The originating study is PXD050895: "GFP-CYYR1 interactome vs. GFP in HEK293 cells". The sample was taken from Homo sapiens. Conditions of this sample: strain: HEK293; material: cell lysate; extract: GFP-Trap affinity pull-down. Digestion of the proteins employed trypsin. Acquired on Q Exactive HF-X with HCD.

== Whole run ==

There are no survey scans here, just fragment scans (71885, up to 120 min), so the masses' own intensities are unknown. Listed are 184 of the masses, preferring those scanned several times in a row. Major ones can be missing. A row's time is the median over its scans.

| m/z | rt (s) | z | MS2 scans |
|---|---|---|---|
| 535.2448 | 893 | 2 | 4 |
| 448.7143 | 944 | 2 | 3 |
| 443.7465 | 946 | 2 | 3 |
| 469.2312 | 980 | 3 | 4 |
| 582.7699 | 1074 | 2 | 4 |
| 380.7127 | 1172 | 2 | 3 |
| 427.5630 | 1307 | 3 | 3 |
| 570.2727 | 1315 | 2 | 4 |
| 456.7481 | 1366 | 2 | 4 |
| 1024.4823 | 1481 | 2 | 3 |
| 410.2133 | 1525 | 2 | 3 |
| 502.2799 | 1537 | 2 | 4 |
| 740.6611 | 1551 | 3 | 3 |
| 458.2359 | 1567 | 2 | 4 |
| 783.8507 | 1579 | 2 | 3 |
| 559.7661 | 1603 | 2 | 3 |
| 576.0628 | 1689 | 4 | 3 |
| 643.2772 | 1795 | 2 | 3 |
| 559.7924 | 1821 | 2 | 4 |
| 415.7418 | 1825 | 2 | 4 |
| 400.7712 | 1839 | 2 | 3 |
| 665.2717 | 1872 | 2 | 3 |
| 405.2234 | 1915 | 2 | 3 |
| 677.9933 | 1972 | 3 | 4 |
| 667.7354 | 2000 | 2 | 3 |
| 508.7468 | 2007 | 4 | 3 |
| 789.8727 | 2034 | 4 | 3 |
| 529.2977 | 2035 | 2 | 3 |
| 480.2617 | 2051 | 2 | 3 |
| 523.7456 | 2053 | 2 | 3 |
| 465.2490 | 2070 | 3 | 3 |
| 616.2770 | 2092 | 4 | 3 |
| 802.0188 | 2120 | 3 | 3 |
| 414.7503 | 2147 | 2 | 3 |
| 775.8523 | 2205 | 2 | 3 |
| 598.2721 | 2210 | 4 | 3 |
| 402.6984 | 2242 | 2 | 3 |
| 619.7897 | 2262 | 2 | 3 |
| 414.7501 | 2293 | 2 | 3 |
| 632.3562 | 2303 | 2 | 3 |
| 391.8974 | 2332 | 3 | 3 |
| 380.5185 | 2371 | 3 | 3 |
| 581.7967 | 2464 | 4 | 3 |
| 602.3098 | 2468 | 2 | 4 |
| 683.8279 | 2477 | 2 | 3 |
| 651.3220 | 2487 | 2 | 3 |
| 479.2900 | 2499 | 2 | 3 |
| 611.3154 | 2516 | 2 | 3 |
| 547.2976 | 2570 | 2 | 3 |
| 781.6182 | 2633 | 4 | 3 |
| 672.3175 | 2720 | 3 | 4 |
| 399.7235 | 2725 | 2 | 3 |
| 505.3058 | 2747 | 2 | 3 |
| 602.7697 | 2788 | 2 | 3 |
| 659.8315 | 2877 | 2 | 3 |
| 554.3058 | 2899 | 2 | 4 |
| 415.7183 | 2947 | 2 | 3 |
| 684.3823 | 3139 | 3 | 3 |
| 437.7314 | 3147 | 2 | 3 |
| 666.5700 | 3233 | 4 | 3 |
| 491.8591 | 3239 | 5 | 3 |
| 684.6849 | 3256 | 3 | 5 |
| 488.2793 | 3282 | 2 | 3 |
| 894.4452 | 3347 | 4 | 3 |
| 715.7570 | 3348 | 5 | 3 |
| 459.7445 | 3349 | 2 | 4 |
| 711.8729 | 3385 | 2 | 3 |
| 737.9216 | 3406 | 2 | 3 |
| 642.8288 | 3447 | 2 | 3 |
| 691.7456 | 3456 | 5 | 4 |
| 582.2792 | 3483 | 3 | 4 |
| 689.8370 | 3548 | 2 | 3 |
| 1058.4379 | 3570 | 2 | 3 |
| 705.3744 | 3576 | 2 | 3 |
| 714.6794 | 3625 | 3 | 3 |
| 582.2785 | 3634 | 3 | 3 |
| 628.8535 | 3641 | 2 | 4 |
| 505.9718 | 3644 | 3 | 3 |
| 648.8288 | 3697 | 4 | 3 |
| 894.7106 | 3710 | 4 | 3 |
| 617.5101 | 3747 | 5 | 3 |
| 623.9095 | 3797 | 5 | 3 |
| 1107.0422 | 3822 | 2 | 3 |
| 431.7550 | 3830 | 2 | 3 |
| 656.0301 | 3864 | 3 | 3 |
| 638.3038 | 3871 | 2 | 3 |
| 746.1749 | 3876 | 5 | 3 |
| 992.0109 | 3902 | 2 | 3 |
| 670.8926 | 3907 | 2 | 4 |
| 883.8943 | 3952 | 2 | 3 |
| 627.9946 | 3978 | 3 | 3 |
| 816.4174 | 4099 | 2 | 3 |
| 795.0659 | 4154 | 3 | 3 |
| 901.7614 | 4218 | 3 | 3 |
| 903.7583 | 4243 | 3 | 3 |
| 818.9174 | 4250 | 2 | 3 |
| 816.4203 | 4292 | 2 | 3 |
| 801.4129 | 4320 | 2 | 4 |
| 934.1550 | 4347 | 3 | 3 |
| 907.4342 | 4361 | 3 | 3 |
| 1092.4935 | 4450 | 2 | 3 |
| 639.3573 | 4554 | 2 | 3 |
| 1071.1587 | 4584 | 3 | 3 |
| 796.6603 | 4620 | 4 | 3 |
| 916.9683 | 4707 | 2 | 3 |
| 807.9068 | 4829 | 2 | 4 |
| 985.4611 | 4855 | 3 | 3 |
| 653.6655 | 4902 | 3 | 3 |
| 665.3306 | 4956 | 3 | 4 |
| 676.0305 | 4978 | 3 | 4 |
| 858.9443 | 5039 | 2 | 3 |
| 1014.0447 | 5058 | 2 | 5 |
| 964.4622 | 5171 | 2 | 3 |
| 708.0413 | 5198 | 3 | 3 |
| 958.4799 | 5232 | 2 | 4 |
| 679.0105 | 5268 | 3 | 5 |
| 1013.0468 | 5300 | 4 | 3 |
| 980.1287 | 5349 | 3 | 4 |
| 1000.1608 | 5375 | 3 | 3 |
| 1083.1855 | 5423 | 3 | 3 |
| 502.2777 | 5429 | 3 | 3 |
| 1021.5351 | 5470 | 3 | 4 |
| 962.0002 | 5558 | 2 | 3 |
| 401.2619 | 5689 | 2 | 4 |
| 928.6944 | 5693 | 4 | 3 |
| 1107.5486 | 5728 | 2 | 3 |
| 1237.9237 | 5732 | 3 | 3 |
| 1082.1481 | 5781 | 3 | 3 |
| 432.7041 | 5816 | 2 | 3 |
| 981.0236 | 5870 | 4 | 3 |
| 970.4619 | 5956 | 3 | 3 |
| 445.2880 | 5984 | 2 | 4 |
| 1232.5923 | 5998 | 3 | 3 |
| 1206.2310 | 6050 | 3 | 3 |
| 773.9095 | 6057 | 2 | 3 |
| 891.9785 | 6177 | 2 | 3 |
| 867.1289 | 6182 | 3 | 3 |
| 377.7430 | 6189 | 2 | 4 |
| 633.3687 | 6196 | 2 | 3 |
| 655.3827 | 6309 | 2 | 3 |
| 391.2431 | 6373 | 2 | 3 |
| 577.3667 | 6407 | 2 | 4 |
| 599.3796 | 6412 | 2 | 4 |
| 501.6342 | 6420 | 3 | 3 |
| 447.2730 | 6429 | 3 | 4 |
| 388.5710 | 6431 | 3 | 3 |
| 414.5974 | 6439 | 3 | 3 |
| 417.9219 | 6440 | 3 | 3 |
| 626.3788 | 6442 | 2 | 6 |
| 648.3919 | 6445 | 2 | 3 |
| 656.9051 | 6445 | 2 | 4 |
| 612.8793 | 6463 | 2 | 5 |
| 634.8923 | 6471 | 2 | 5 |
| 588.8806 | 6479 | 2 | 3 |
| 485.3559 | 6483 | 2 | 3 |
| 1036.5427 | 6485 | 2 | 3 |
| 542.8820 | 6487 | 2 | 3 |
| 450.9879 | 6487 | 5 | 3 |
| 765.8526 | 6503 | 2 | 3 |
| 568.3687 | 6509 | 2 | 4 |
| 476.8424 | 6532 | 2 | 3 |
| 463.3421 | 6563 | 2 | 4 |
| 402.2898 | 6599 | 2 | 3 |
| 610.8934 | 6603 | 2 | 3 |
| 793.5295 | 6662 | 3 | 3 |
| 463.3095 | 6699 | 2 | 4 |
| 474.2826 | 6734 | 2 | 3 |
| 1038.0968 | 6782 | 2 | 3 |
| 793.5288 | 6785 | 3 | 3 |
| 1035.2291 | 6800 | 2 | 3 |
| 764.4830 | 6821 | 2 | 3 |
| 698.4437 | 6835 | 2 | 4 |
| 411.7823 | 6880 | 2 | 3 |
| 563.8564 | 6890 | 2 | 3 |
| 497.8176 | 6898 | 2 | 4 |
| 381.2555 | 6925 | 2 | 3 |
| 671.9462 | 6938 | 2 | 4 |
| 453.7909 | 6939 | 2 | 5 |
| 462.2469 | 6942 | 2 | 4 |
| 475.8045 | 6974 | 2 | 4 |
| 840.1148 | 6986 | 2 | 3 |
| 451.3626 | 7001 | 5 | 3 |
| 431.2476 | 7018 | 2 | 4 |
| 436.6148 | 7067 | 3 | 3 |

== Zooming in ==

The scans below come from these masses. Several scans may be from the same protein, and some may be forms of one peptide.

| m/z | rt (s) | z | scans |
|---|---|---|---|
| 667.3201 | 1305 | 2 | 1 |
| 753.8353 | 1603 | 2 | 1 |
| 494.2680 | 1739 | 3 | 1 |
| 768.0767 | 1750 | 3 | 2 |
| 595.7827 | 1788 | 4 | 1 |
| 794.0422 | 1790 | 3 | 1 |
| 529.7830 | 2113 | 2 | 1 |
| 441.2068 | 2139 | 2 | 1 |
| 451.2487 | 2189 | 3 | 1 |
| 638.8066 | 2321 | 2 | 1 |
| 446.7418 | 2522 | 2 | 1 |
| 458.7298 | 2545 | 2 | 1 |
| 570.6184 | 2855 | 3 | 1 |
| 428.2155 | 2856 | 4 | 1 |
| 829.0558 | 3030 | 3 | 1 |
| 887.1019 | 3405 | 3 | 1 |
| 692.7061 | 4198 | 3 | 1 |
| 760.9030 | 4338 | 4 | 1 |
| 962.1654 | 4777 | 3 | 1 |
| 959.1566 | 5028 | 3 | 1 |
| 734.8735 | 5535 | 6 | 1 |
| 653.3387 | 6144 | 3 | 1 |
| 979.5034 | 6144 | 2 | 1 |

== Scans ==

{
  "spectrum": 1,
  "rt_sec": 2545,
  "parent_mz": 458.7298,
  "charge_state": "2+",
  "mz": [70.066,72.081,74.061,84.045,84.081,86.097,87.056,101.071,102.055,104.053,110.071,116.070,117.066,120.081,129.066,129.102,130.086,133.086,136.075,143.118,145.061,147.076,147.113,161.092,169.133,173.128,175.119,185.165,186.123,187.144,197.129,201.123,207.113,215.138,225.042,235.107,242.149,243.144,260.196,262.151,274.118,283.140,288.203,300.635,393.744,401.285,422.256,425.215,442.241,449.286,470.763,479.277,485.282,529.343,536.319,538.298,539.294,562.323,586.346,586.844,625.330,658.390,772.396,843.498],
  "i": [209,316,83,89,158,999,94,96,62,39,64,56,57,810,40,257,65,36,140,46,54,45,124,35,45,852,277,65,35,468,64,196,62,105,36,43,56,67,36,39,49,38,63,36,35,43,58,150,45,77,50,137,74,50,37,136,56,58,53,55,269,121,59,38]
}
ID: GSFSLYSR (0.99)
Protein: Transcription factor 12 (TCF12, Q99081)
Annotation: 86.097 = imm L/I; 117.066 = a2; 120.081 = imm F; 136.075 = imm Y; 145.061 = b2; 175.119 = y1; 262.151 = y2; 274.118 = b3-H2O; 425.215 = y3; 538.298 = y4; 625.330 = y5; 772.396 = y6
Looks chimeric with: SLTINGKEQLLR, 3+, precursor 457.94. Ions: 201.123 = b2; 288.203 = y2; 401.285 = y3; 529.343 = y4; 658.390 = y5; 843.498 = y7

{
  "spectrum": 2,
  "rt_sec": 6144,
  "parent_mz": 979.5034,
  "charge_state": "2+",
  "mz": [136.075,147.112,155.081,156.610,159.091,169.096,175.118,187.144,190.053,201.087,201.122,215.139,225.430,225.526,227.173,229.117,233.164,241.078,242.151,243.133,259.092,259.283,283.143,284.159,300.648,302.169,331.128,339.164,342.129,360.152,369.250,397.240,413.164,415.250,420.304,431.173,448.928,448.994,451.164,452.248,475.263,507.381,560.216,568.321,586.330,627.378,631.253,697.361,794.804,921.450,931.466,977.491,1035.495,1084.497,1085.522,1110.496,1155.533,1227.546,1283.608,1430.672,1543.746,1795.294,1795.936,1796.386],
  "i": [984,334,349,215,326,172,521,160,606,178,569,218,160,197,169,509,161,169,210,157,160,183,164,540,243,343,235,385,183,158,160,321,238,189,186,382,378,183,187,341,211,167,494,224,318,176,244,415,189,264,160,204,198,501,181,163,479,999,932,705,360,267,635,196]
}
ID: ISTILFGAAYTCLEAATGR (0.99)
Protein: Aminopeptidase B (RNPEP, Q9H4A4)
Annotation: 136.075 = imm Y; 175.118 = y1; 201.122 = b2; 284.159 = b3-H2O; 302.169 = b3; 397.240 = b4-H2O; 415.250 = b4; 475.263 = y5; 921.450 = y9; 1084.497 = y10; 1155.533 = y11; 1283.608 = y13; 1430.672 = y14; 1543.746 = y15

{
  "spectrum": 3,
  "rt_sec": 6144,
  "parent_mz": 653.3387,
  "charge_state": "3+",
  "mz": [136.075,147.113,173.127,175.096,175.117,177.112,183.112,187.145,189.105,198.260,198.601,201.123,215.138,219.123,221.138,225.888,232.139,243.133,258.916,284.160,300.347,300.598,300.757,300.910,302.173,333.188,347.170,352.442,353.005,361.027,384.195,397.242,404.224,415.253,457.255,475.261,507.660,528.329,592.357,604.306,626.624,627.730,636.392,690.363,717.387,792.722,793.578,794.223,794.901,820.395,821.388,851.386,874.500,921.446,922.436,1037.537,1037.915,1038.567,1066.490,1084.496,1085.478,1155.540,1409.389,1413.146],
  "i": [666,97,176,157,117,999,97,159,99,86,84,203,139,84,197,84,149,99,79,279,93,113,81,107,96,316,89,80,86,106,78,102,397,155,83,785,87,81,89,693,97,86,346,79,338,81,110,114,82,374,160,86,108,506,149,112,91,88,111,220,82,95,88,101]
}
The same neutral mass as scan 2, in a different charge state and at about the same time. Recurring here: scan 2's b2, b3, b4, y1, y5, y9, y10 and y11.
ID: ISTILFGAAYTCLEAATGR (0.99)
Protein: Aminopeptidase B (RNPEP, Q9H4A4)
Annotation: 136.075 = imm Y; 173.127 = a2; 175.117 = y1; 183.112 = b2-H2O; 187.145 = int. TI-CO; 201.123 = b2; 215.138 = int. TI; 232.139 = y2; 243.133 = int. LE; 284.160 = b3-H2O; 302.173 = b3; 333.188 = y3; 347.170 = int. FGAA; 397.242 = b4-H2O; 404.224 = y4; 415.253 = b4; 457.255 = y5-H2O; 475.261 = y5; 528.329 = b5; 604.306 = y6; 717.387 = y7; 820.395 = y8; 874.500 = b9; 921.446 = y9; 1066.490 = y10-H2O; 1084.496 = y10; 1155.540 = y11

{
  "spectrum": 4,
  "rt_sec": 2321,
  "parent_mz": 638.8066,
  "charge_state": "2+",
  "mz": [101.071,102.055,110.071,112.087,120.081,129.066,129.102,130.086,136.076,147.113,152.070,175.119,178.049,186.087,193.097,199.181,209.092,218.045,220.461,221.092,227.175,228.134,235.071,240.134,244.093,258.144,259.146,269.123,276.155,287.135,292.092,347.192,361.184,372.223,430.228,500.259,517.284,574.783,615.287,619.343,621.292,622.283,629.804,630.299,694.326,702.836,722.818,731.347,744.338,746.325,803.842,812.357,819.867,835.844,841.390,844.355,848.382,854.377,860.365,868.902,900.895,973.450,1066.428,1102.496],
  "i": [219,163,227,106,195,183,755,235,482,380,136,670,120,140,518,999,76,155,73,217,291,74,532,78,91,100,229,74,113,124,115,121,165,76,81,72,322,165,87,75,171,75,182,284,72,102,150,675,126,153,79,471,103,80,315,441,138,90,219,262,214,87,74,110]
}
ID: GAGTLNMDRGER (0.99)
Protein: Cysteine and glycine-rich protein 2 (CSRP2, Q16527)
Annotation: 101.071 = a2; 102.055 = imm E; 112.087 = imm R-NH3; 129.066 = b2; 175.119 = y1; 186.087 = b3; 269.123 = b4-H2O; 287.135 = b4; 361.184 = y3; 500.259 = y4-NH3; 517.284 = y4; 574.783 = y10++; 615.287 = y5-NH3; 629.804 = precursor-H2O++; 630.299 = precursor-NH3++; 746.325 = y6-NH3; 860.365 = y7-NH3; 973.450 = b10; 1102.496 = b11

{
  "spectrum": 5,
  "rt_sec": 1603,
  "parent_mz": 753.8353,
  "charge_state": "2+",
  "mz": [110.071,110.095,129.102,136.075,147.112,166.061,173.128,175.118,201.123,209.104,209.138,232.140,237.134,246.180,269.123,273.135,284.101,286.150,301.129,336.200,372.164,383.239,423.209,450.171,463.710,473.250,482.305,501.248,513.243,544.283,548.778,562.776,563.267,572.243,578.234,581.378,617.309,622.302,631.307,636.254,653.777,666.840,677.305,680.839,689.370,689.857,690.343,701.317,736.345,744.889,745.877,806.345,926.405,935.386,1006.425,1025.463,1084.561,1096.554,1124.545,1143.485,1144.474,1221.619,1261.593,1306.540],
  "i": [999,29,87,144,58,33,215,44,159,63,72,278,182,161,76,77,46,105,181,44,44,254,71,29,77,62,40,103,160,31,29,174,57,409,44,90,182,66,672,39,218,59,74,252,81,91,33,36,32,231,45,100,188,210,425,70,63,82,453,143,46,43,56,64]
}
ID: TVYHAEEVQCDGR (0.99)
Protein: Cysteine and glycine-rich protein 2 (CSRP2, Q16527)
Annotation: 110.071 = imm H; 136.075 = imm Y; 173.128 = a2; 175.118 = y1; 201.123 = b2; 209.104 = int. HA; 232.140 = y2; 273.135 = int. YH-CO; 301.129 = int. YH; 372.164 = int. YHA; 450.171 = y4; 473.250 = a4; 501.248 = b4; 572.243 = y10++; 578.234 = y5; 653.777 = y11++; 677.305 = y6; 701.317 = b6; 806.345 = y7; 935.386 = y8; 1006.425 = y9; 1143.485 = y10; 1306.540 = y11
Looks chimeric with: ERHPGSFDVVHVK, 2+, precursor 753.89. Ions: 147.112 = y1; 246.180 = y2; 286.150 = b2; 383.239 = y3; 423.209 = b3; 482.305 = y4; 581.378 = y5; 926.405 = b8; 1124.545 = b10

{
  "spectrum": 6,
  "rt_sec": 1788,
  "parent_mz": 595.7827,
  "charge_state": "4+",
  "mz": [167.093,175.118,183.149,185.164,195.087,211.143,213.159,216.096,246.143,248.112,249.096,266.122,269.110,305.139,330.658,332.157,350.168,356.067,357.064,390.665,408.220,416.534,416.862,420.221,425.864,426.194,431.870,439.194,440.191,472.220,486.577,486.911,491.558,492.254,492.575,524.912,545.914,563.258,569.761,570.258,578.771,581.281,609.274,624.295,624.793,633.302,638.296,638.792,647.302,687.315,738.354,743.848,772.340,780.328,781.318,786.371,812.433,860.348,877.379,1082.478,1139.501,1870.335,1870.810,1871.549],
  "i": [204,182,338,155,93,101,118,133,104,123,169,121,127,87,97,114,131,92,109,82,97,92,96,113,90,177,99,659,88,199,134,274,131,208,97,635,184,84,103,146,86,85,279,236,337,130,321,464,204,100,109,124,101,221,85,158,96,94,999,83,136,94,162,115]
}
ID: QHHHFQNGIGHPLPPYNHYS (0.90)
Protein: Nuclear protein AMMECR1 (AMMECR1, Q9Y4X0)
Annotation: 248.112 = b2-H2O; 249.096 = b2-NH3; 266.122 = b2; 269.110 = y2; 390.665 = y6++; 431.870 = b11+++; 439.194 = y7++; 472.220 = int. PPYN; 569.761 = b10-H2O++; 570.258 = b10-NH3++; 578.771 = b10++; 609.274 = int. PPYNH; 638.296 = b11-H2O++; 638.792 = b11-NH3++; 647.302 = b11++; 687.315 = b5; 743.848 = b13-NH3++; 772.340 = int. PPYNHY; 780.328 = y6; 860.348 = y7-NH3; 877.379 = y7; 1082.478 = b9-NH3; 1139.501 = b10-NH3

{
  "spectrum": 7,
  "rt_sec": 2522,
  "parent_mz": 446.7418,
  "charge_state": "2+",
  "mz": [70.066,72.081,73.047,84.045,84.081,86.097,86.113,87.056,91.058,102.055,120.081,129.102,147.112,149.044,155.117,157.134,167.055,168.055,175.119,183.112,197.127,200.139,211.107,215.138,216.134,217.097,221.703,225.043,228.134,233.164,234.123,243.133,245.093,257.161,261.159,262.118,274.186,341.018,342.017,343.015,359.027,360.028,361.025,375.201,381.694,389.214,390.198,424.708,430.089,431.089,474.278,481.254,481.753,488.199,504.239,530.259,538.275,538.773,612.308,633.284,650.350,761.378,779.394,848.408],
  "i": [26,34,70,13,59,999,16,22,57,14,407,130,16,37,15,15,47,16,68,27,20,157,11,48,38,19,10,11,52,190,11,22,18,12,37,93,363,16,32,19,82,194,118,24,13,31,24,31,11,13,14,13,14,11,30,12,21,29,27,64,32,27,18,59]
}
ID: IEFINEK (0.90)
Protein: Nuclear protein AMMECR1 (AMMECR1, Q9Y4X0) (or a close relative)
Annotation: 84.045 = imm E-H2O; 84.081 = imm K-NH3; 86.097 = imm L/I; 87.056 = imm N; 102.055 = imm E; 120.081 = imm F; 129.102 = y1-H2O; 147.112 = y1; 215.138 = a2; 243.133 = b2; 390.198 = b3; 650.350 = y5; 761.378 = y6-H2O; 779.394 = y6
Looks chimeric with: LFNLSKEDDVR, 3+, precursor 445.90. Ions: 175.119 = y1; 261.159 = b2; 274.186 = y2; 375.201 = b3; 389.214 = y3; 504.239 = y4; 633.284 = y5; 848.408 = y7

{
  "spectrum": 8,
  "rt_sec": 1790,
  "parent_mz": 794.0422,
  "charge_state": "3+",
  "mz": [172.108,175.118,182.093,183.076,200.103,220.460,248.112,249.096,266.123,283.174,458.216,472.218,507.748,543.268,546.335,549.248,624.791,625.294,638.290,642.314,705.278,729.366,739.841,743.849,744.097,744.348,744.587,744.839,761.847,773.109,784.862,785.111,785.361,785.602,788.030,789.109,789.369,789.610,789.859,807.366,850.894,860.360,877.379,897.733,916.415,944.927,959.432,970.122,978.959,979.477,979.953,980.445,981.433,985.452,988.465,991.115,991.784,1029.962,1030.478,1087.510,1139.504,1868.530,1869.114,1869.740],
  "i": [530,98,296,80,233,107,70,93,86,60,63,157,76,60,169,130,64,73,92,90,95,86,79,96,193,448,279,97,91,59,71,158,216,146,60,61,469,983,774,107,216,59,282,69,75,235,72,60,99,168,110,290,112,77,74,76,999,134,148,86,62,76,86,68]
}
ID: QHHHFQNGIGHPLPPYNHYS (0.60)
Protein: Nuclear protein AMMECR1 (AMMECR1, Q9Y4X0), if the peptide is right
Annotation: 248.112 = b2-H2O; 249.096 = b2-NH3; 266.123 = b2; 638.290 = b11-H2O++; 743.849 = b13-NH3++; 788.030 = precursor-H2O+++; 860.360 = y7-NH3; 877.379 = y7; 978.959 = b17-H2O++; 979.477 = b17-NH3++; 1087.510 = y9; 1139.504 = b10-NH3

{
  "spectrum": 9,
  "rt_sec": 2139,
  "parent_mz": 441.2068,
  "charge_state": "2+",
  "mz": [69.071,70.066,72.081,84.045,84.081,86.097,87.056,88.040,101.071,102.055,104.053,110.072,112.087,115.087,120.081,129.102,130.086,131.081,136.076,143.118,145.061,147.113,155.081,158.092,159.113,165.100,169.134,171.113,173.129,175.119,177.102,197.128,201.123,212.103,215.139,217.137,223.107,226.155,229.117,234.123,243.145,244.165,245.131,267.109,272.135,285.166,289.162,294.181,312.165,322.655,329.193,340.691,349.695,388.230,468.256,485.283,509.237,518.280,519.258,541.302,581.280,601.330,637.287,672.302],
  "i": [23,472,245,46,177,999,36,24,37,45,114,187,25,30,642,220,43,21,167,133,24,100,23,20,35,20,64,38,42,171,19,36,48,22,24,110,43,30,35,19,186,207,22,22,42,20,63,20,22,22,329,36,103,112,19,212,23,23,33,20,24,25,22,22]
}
ID: MLDYDPK (0.80)
Protein: Dual specificity tyrosine-phosphorylation-regulated kinase 1A (DYRK1A, Q13627), if the peptide is right
Annotation: 70.066 = imm P; 84.081 = imm K-NH3; 86.097 = imm L/I; 88.040 = imm D; 104.053 = imm M; 129.102 = y1-H2O; 130.086 = y1-NH3; 136.076 = imm Y; 147.113 = y1; 217.137 = a2; 226.155 = y2-H2O; 244.165 = y2; 245.131 = b2; 637.287 = y5

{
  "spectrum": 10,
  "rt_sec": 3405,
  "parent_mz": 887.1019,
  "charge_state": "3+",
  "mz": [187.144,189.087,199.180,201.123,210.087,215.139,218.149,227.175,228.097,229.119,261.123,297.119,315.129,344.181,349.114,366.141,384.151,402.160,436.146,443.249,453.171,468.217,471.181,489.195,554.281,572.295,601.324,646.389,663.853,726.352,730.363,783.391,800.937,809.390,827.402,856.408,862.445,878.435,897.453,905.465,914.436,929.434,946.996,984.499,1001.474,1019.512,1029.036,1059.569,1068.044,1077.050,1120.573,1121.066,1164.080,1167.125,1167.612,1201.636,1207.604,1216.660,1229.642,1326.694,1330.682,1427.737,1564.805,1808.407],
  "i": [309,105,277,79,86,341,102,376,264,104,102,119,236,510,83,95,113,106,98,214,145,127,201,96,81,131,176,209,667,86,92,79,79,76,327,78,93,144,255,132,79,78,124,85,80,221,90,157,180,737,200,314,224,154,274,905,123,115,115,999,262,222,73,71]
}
ID: GSTSSSPYVAASHTPPINGSDSILGTR (0.99)
Protein: Transcription factor 12 (TCF12, Q99081)
Annotation: 189.087 = int. ST; 199.180 = int. IL-CO; 201.123 = int. SI; 227.175 = int. IL; 228.097 = b3-H2O; 261.123 = int. PY; 315.129 = b4-H2O; 402.160 = b5-H2O; 489.195 = b6-H2O; 646.389 = y6; 663.853 = y13++; 897.453 = y18++; 905.465 = y9; 946.996 = y19++; 1019.512 = y10; 1068.044 = y21-H2O++; 1077.050 = y21++; 1120.573 = y22++; 1121.066 = y22++ 13C; 1164.080 = b24++; 1207.604 = y24++; 1229.642 = y12; 1326.694 = y13; 1427.737 = y14; 1564.805 = y15

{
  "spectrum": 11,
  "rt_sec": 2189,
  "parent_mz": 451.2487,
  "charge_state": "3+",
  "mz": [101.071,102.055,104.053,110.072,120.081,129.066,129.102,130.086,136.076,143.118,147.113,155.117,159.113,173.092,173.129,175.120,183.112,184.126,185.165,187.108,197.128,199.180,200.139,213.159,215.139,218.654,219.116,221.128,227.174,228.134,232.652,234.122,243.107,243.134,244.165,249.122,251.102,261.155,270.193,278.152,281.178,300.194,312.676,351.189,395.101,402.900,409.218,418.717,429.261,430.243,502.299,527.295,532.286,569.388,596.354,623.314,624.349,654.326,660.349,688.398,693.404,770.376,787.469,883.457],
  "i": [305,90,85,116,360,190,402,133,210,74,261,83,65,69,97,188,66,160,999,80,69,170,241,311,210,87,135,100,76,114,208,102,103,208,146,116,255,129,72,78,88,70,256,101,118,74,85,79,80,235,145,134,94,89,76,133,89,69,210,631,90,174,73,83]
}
ID: GANILLTDNGHVK (0.90)
Protein: Mitogen-activated protein kinase kinase kinase kinase 3 (MAP4K3, Q8IVH8)
Annotation: 101.071 = a2; 110.072 = imm H; 129.066 = b2; 129.102 = y1-H2O; 130.086 = y1-NH3; 147.113 = y1; 243.107 = b3; 770.376 = y7; 883.457 = y8

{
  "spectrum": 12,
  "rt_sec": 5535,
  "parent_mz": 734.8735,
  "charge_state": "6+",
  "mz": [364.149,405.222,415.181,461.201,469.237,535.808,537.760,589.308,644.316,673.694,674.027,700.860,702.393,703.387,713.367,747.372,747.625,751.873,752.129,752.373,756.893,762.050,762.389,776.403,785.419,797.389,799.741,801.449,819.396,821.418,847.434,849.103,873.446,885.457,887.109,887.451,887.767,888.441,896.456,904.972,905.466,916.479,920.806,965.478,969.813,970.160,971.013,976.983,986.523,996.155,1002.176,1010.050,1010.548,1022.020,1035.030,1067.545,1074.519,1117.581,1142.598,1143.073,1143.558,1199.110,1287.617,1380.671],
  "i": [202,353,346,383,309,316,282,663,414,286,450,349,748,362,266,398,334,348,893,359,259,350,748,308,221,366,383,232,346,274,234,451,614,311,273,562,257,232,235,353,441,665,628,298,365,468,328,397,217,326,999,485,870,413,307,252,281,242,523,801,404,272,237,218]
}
ID: DGIEPGHIPGTVNIPFTDFLSQEGLEKSPEEIRHLFQEK (0.90)
Protein: 3-mercaptopyruvate sulfurtransferase (MPST, P25325)
Annotation: 364.149 = int. FTD; 405.222 = int. PGHI; 415.181 = b4; 461.201 = int. PFTD; 469.237 = int. PGTVN; 535.808 = y8++; 537.760 = b11++; 644.316 = b13++; 700.860 = b14++; 713.367 = y11++; 756.893 = y12++; 762.050 = y19+++; 762.389 = int. PEEIRH; 799.741 = y20+++; 819.396 = b8; 873.446 = b17++; 885.457 = y14++; 887.109 = y22+++; 887.451 = y22+++ 13C; 920.806 = y23+++; 969.813 = y24+++; 1002.176 = y25+++; 1035.030 = y17++; 1074.519 = b11; 1142.598 = y19++; 1199.110 = y20++; 1287.617 = b13; 1380.671 = y23++

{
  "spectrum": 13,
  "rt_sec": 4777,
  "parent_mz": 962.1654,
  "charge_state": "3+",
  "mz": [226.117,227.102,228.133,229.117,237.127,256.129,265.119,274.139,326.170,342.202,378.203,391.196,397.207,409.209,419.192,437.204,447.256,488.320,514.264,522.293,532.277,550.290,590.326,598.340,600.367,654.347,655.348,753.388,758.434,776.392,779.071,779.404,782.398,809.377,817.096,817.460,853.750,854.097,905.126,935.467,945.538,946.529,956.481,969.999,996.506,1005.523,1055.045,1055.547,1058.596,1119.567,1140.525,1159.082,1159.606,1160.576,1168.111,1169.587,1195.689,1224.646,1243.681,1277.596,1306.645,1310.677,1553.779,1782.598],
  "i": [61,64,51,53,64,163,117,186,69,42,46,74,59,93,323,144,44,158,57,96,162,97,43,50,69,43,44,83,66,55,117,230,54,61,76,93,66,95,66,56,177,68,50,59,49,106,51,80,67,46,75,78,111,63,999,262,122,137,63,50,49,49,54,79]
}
ID: TATYLPEVAKEQGWDHIQTIDSLLR (0.90)
Protein: Nuclear protein AMMECR1 (AMMECR1, Q9Y4X0)
Annotation: 227.102 = int. PE; 229.117 = int. EV; 256.129 = b3-H2O; 265.119 = int. TY; 274.139 = b3; 326.170 = int. PEV; 378.203 = int. TYL; 397.207 = int. PEVA; 409.209 = a4; 419.192 = b4-H2O; 437.204 = b4; 488.320 = y4; 522.293 = a5; 532.277 = b5-H2O; 550.290 = b5; 598.340 = y10++; 654.347 = int. PEVAKE; 776.392 = b7; 945.538 = y8; 956.481 = precursor-NH3+++; 969.999 = y16++; 996.506 = y17-H2O++; 1005.523 = y17++; 1055.045 = y18++; 1055.547 = y18++ 13C; 1119.567 = y19++; 1159.082 = y20-H2O++; 1159.606 = y20-NH3++; 1168.111 = y20++; 1195.689 = y10; 1224.646 = y21++; 1553.779 = y13

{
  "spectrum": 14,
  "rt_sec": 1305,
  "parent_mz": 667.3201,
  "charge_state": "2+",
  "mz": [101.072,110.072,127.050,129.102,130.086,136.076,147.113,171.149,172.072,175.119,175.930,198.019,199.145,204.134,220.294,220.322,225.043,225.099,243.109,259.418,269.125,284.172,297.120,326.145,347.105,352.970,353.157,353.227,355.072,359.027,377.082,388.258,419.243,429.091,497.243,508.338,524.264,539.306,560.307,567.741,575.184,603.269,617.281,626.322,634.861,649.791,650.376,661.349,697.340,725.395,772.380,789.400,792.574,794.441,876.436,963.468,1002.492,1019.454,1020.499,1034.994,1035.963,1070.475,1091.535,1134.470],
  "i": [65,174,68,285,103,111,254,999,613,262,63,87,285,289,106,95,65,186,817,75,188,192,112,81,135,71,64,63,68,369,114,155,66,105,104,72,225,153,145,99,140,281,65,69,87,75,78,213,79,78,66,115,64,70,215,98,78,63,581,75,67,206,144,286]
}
ID: GNAAGSSQTGDALGK (0.99)
Protein: Transcription factor 12 (TCF12, Q99081)
Annotation: 101.072 = imm Q; 129.102 = y1-H2O; 130.086 = y1-NH3; 147.113 = y1; 172.072 = b2; 204.134 = y2; 225.099 = b3-H2O; 243.109 = b3; 297.120 = b4-NH3; 353.157 = b5-H2O; 388.258 = y4; 560.307 = y6; 661.349 = y7; 772.380 = y8-NH3; 789.400 = y8; 876.436 = y9; 963.468 = y10; 1002.492 = y11-H2O; 1020.499 = y11; 1091.535 = y12

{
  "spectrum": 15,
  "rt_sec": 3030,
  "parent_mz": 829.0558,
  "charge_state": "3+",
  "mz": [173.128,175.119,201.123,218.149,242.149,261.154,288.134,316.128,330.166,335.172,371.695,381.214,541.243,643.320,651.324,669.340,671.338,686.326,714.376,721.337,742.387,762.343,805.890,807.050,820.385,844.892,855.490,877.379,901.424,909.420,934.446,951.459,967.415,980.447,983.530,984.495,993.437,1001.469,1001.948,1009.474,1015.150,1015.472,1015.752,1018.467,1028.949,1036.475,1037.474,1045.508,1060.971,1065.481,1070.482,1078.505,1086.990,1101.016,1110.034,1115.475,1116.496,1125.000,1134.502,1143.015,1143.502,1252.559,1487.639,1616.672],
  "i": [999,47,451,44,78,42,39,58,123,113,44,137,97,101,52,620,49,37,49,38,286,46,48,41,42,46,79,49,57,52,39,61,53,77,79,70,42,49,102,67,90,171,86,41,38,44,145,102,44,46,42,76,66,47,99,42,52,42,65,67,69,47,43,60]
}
ID: SLESTTLTEKEGEIYC[Dioxidation]KGCYAK (0.40)
Protein: Cysteine and glycine-rich protein 2 (CSRP2, Q16527), if the peptide is right
Annotation: 173.128 = a2; 201.123 = b2; 218.149 = y2; 330.166 = b3; 335.172 = y6++; 381.214 = y3; 541.243 = y5; 669.340 = y6; 714.376 = b7-H2O; 762.343 = y13++; 877.379 = y15++; 967.415 = y8; 1001.469 = b18++; 1078.505 = y19++; 1134.502 = b20++; 1143.015 = y20++

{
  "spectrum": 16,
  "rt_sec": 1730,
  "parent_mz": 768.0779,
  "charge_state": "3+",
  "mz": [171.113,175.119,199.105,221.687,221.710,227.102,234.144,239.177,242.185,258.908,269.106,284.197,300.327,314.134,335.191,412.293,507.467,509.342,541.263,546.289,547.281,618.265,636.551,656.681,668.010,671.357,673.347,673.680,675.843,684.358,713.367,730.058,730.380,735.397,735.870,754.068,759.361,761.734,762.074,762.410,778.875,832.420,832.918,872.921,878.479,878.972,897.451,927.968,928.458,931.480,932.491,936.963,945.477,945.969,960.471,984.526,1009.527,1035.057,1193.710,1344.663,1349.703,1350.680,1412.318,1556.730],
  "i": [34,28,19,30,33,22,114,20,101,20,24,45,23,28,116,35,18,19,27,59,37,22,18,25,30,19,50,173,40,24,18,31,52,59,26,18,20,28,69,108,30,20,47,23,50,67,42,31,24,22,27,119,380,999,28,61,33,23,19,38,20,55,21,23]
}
ID: LGIKPESVQPHRPTTN[Deamidated]PNTSK (0.60); alternatively LGIKPESVQPHRPTTNPN[Deamidated]TSK (0.30)
Protein: Cysteine and glycine-rich protein 2 (CSRP2, Q16527)
Annotation (best match): 171.113 = b2; 227.102 = int. PE; 234.144 = y2; 242.185 = int. IK; 284.197 = b3; 314.134 = int. PES; 335.191 = y3; 412.293 = b4; 509.342 = b5; 541.263 = int. PESVQ; 546.289 = y5; 673.680 = y18+++; 675.843 = y12++; 730.380 = y20+++; 762.074 = precursor-H2O+++; 762.410 = precursor-NH3+++; 832.918 = y15++; 878.972 = b16++; 897.451 = y16++; 936.963 = y17-H2O++; 945.969 = y17++; 960.471 = y9; 984.526 = b18++; 1035.057 = b19++; 1350.680 = y12

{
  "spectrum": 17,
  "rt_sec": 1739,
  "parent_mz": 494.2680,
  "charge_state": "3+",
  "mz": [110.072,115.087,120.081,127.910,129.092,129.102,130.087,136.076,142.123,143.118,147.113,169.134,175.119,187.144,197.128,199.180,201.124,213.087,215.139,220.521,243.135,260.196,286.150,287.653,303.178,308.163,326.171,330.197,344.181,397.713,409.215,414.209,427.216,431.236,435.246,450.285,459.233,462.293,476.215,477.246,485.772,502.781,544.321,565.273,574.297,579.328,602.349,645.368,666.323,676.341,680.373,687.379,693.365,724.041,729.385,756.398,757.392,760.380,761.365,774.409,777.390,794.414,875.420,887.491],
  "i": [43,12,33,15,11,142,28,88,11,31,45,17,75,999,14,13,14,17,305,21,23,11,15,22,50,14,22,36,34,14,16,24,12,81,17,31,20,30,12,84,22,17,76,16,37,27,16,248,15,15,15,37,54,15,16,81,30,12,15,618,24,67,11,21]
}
ID: GGYKAPITNEFRK (0.99)
Protein: Nuclear protein AMMECR1 (AMMECR1, Q9Y4X0)
Annotation: 120.081 = imm F; 129.102 = y1-H2O; 130.087 = y1-NH3; 136.076 = imm Y; 147.113 = y1; 287.653 = b6++; 397.713 = y6++; 450.285 = y3; 459.233 = b5-H2O; 477.246 = b5; 502.781 = y8++; 574.297 = b6; 579.328 = y4; 602.349 = y10++; 676.341 = y5-NH3; 687.379 = b7; 693.365 = y5; 777.390 = y6-NH3; 794.414 = y6
Looks chimeric with: TLETLQQR, 2+, precursor 494.77. Ions: 175.119 = y1; 215.139 = b2; 303.178 = y2; 344.181 = b3; 431.236 = y3; 544.321 = y4; 645.368 = y5; 774.409 = y6; 887.491 = y7

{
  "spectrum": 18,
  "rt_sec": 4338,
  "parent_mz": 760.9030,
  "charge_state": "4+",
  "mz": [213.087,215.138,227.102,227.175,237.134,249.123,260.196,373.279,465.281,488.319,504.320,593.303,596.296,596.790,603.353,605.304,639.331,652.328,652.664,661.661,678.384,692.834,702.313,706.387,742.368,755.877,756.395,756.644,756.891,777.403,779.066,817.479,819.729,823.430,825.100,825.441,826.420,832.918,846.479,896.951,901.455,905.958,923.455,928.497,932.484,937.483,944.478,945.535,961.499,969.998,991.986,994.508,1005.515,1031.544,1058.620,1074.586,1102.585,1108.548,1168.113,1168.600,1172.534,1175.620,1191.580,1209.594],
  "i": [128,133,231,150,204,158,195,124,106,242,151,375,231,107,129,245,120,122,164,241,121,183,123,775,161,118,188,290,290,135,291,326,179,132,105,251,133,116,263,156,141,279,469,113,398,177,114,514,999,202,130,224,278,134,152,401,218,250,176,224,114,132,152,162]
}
Relative to scan 13, this peptide measures about 156.11 Da heavier. Shared peaks include scan 13's y4, y8, y16++, y17++ and y20++. Moved by the same mass: that scan's b4 to 593.303 (b5 here), b5 to 706.387 (b6 here), b7 to 932.484 (b8 here).
ID: RTATYLPEVAKEQGWDHIQTIDSLLR (0.99)
Protein: Nuclear protein AMMECR1 (AMMECR1, Q9Y4X0)
Annotation: 215.138 = int. TI; 227.102 = int. PE; 488.319 = y4; 593.303 = b5; 603.353 = y5; 661.661 = b17+++; 706.387 = b6; 756.395 = precursor-H2O++++; 756.644 = precursor-NH3++++; 756.891 = precursor-NH3++++ 13C; 777.403 = y13++; 779.066 = y20+++; 817.479 = y7; 832.918 = y14-NH3++; 896.951 = y15-H2O++; 905.958 = y15++; 923.455 = b16++; 928.497 = y24+++; 932.484 = b8; 945.535 = y8; 961.499 = y16-NH3++; 969.998 = y16++; 991.986 = b17++; 1005.515 = y17++; 1031.544 = b9; 1058.620 = y9; 1102.585 = b10; 1168.113 = y20++
Looks chimeric with: IITHPNFNGNTLDNDIMLIK, 3+, precursor 761.73. Ions: 227.175 = b2; 260.196 = y2; 373.279 = y3; 465.281 = b4; 504.320 = y4; 846.479 = y7; 937.483 = b8; 994.508 = b9; 1074.586 = y9; 1108.548 = b10; 1209.594 = b11

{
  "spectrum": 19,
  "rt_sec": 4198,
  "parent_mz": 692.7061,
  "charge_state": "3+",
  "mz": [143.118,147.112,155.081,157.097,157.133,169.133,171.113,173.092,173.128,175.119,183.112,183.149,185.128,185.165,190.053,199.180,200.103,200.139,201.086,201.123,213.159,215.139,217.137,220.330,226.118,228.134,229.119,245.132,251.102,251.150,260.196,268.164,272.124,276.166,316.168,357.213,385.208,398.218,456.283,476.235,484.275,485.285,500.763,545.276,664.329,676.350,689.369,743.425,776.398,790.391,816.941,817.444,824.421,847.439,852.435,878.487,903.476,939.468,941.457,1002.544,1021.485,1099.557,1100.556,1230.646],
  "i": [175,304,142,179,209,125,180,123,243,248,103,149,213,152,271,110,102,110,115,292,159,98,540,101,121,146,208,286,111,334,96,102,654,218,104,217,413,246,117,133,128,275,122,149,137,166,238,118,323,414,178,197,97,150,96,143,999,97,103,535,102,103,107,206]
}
ID: MLAQPLKDSDVEVYNIIK (0.99)
Protein: Serine hydroxymethyltransferase, cytosolic (SHMT1, P34896)
Annotation: 147.112 = y1; 217.137 = a2; 245.132 = b2; 260.196 = y2; 316.168 = b3; 664.329 = b12++; 816.941 = y14++; 817.444 = y14++ 13C; 878.487 = y7

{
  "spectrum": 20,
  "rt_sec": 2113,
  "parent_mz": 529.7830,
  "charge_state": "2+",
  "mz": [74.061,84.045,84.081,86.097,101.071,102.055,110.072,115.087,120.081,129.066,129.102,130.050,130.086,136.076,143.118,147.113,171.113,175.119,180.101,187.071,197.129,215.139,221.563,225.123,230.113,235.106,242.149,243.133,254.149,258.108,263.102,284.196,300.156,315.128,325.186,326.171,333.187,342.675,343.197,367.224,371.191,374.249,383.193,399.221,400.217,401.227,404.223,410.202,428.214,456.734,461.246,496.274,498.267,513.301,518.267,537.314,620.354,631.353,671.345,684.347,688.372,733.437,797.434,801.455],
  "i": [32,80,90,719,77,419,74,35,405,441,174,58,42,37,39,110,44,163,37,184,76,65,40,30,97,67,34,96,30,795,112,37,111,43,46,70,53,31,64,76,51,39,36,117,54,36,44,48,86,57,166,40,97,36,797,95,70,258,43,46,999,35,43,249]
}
ID: AGELGLGGAGTR (0.99)
Protein: Nuclear protein AMMECR1 (AMMECR1, Q9Y4X0)
Annotation: 74.061 = imm T; 84.045 = imm E-H2O; 86.097 = imm L/I; 101.071 = a2; 102.055 = imm E; 129.066 = b2; 143.118 = int. LG-CO; 171.113 = int. LG; 175.119 = y1; 187.071 = int. GE; 215.139 = int. EL-CO; 225.123 = int. EL-H2O; 230.113 = a3; 243.133 = int. EL; 258.108 = b3; 284.196 = int. LGL; 300.156 = int. GEL; 333.187 = y3; 343.197 = a4; 371.191 = b4; 400.217 = a5; 401.227 = y9++; 404.223 = y4; 410.202 = b5-H2O; 428.214 = b5; 461.246 = y5; 518.267 = y6; 631.353 = y7; 671.345 = y8-NH3; 688.372 = y8; 801.455 = y9

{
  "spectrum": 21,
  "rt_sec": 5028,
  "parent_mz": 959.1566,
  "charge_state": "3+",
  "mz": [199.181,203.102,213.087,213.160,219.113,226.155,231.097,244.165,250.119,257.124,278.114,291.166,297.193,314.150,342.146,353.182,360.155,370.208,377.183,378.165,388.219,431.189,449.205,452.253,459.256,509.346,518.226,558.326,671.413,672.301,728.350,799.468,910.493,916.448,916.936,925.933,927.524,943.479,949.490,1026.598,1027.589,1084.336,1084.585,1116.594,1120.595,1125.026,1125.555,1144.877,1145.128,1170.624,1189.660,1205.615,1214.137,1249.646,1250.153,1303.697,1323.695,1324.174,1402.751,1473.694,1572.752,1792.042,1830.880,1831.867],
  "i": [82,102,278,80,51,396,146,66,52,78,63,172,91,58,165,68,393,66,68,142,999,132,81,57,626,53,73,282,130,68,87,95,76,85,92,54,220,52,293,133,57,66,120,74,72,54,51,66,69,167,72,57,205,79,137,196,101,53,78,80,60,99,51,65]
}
ID: ETFASTASQLHSNVVNYVQQIVAPKGS (0.99)
Protein: Aminopeptidase B (RNPEP, Q9H4A4)
Annotation: 203.102 = a2; 213.087 = b2-H2O; 213.160 = int. IV; 219.113 = int. FA; 226.155 = int. PK; 231.097 = b2; 250.119 = int. NY-CO; 257.124 = int. QQ; 278.114 = int. NY; 291.166 = y3; 297.193 = int. APK; 360.155 = b3-H2O; 370.208 = y4-H2O; 377.183 = int. VNY; 378.165 = b3; 388.219 = y4; 431.189 = b4-H2O; 449.205 = b4; 459.256 = y5; 518.226 = b5-H2O; 558.326 = y6; 671.413 = y7; 728.350 = b14-H2O++; 799.468 = y8; 910.493 = y9-NH3; 916.936 = b17-NH3++; 927.524 = y9; 1026.598 = y10; 1084.585 = y20++; 1170.624 = y22++; 1189.660 = y11; 1205.615 = y23-NH3++; 1214.137 = y23++; 1249.646 = y24++; 1250.153 = y24++ 13C; 1303.697 = y12; 1402.751 = y13; 1473.694 = b14; 1572.752 = b15; 1831.867 = b17-H2O

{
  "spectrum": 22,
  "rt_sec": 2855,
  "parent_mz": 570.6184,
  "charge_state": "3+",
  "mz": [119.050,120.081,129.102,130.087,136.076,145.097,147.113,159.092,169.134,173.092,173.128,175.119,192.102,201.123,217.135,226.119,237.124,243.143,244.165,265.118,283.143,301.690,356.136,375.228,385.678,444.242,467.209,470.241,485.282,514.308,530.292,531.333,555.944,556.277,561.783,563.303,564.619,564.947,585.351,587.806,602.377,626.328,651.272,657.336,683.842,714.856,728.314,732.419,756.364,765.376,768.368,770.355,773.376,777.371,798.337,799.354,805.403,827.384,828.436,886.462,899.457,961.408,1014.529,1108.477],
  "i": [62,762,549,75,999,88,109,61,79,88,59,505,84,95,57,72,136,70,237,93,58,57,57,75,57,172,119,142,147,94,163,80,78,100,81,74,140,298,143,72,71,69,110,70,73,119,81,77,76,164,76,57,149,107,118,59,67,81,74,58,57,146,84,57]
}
ID: YTDRDFYFASIRR (0.99)
Protein: Mitochondrial ribosome and complex I assembly factor AltMIEF1 (MIEF1, L0R8F8)
Annotation: 120.081 = imm F; 136.076 = imm Y; 173.128 = int. SI-CO; 175.119 = y1; 201.123 = int. SI; 237.124 = a2; 265.118 = b2; 301.690 = y5++; 375.228 = y6++; 444.242 = y10+++; 514.308 = y4-NH3; 530.292 = y8++; 531.333 = y4; 564.619 = precursor-H2O+++; 564.947 = precursor-NH3+++; 585.351 = y5-NH3; 587.806 = y9++; 602.377 = y5; 651.272 = b5; 657.336 = y10-NH3++; 714.856 = y11-NH3++; 732.419 = y6-NH3; 765.376 = y12-NH3++; 768.368 = b12++; 798.337 = b6; 961.408 = b7; 1108.477 = b8

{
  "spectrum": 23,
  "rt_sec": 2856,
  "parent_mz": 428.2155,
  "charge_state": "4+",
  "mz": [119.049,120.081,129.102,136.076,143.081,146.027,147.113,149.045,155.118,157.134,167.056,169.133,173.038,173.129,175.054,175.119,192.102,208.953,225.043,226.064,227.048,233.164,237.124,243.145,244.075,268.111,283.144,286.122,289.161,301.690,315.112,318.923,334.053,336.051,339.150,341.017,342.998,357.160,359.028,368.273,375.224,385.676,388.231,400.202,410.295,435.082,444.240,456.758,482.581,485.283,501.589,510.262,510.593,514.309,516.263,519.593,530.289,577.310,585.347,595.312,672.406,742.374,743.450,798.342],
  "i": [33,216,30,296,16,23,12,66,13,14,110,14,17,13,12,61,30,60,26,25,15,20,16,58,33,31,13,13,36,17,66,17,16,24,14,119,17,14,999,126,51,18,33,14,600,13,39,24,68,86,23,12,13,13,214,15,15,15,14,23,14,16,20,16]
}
Same neutral mass as scan 22, in a different charge state and at about the same time. Recurring here: that scan's b6, y1, y5++, y6++, y8++ and y10+++.
ID: YTDRDFYFASIRR (0.99)
Protein: Mitochondrial ribosome and complex I assembly factor AltMIEF1 (MIEF1, L0R8F8)
Annotation: 120.081 = imm F; 136.076 = imm Y; 175.119 = y1; 237.124 = a2; 301.690 = y5++; 375.224 = y6++; 444.240 = y10+++; 456.758 = y7++; 482.581 = y11+++; 514.309 = y4-NH3; 516.263 = y12+++; 530.289 = y8++; 585.347 = y5-NH3; 798.342 = b6

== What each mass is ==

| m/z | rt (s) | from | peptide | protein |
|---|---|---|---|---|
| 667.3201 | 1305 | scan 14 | GNAAGSSQTGDALGK | TCF12 |
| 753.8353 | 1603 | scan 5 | TVYHAEEVQCDGR | CSRP2 |
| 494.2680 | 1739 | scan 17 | GGYKAPITNEFRK | AMMECR1 |
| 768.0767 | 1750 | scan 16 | LGIKPESVQPHRPTTN[Deamidated]PNTSK (site uncertain) | CSRP2 |
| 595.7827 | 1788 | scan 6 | QHHHFQNGIGHPLPPYNHYS | AMMECR1 |
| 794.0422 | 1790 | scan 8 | QHHHFQNGIGHPLPPYNHYS (uncertain) | AMMECR1, if the peptide is right |
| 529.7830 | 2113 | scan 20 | AGELGLGGAGTR | AMMECR1 |
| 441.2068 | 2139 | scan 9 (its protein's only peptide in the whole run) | MLDYDPK (uncertain) | DYRK1A, if the peptide is right (rests on one peptide) |
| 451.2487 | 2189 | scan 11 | GANILLTDNGHVK | MAP4K3 |
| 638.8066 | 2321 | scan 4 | GAGTLNMDRGER | CSRP2 |
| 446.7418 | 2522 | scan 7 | IEFINEK | AMMECR1 (or a close relative) |
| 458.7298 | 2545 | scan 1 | GSFSLYSR | TCF12 |
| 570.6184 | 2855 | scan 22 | YTDRDFYFASIRR | MIEF1 |
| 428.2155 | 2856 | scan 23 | YTDRDFYFASIRR | MIEF1 |
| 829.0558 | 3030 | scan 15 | SLESTTLTEKEGEIYC[Dioxidation]KGCYAK (only a guess) | CSRP2, if the peptide is right |
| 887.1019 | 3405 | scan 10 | GSTSSSPYVAASHTPPINGSDSILGTR | TCF12 |
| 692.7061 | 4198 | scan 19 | MLAQPLKDSDVEVYNIIK | SHMT1 |
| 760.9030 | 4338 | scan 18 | RTATYLPEVAKEQGWDHIQTIDSLLR | AMMECR1 |
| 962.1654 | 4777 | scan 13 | TATYLPEVAKEQGWDHIQTIDSLLR | AMMECR1 |
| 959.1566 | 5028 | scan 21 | ETFASTASQLHSNVVNYVQQIVAPKGS | RNPEP |
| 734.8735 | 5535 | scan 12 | DGIEPGHIPGTVNIPFTDFLSQEGLEKSPEEIRHLFQEK | MPST |
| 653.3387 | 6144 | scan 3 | ISTILFGAAYTCLEAATGR | RNPEP |
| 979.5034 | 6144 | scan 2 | ISTILFGAAYTCLEAATGR | RNPEP |

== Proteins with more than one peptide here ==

- Scans 1, 10 and 14: 3 peptides of Transcription factor 12 (TCF12, Q99081). These scans cover residues 115-122 and 300-341 of its 682 residues.
- Scans 2, 3 and 21: 2 peptides of Aminopeptidase B (RNPEP, Q9H4A4). These scans cover residues 358-376 and 624-650 of its 650 residues.
- Scans 4, 5 and 16: 3 peptides of Cysteine and glycine-rich protein 2 (CSRP2, Q16527). These scans cover residues 16-28 and 76-108 of its 193 residues. Scan 15 may belong here too.
- Scans 6, 7, 13, 17, 18 and 20: 6 peptides of Nuclear protein AMMECR1 (AMMECR1, Q9Y4X0). These scans cover residues 41-52, 241-247, 251-276, 278-290 and 314-333 of its 333 residues. 1 of the peptides could also come from a close relative. Scan 8 may belong here too.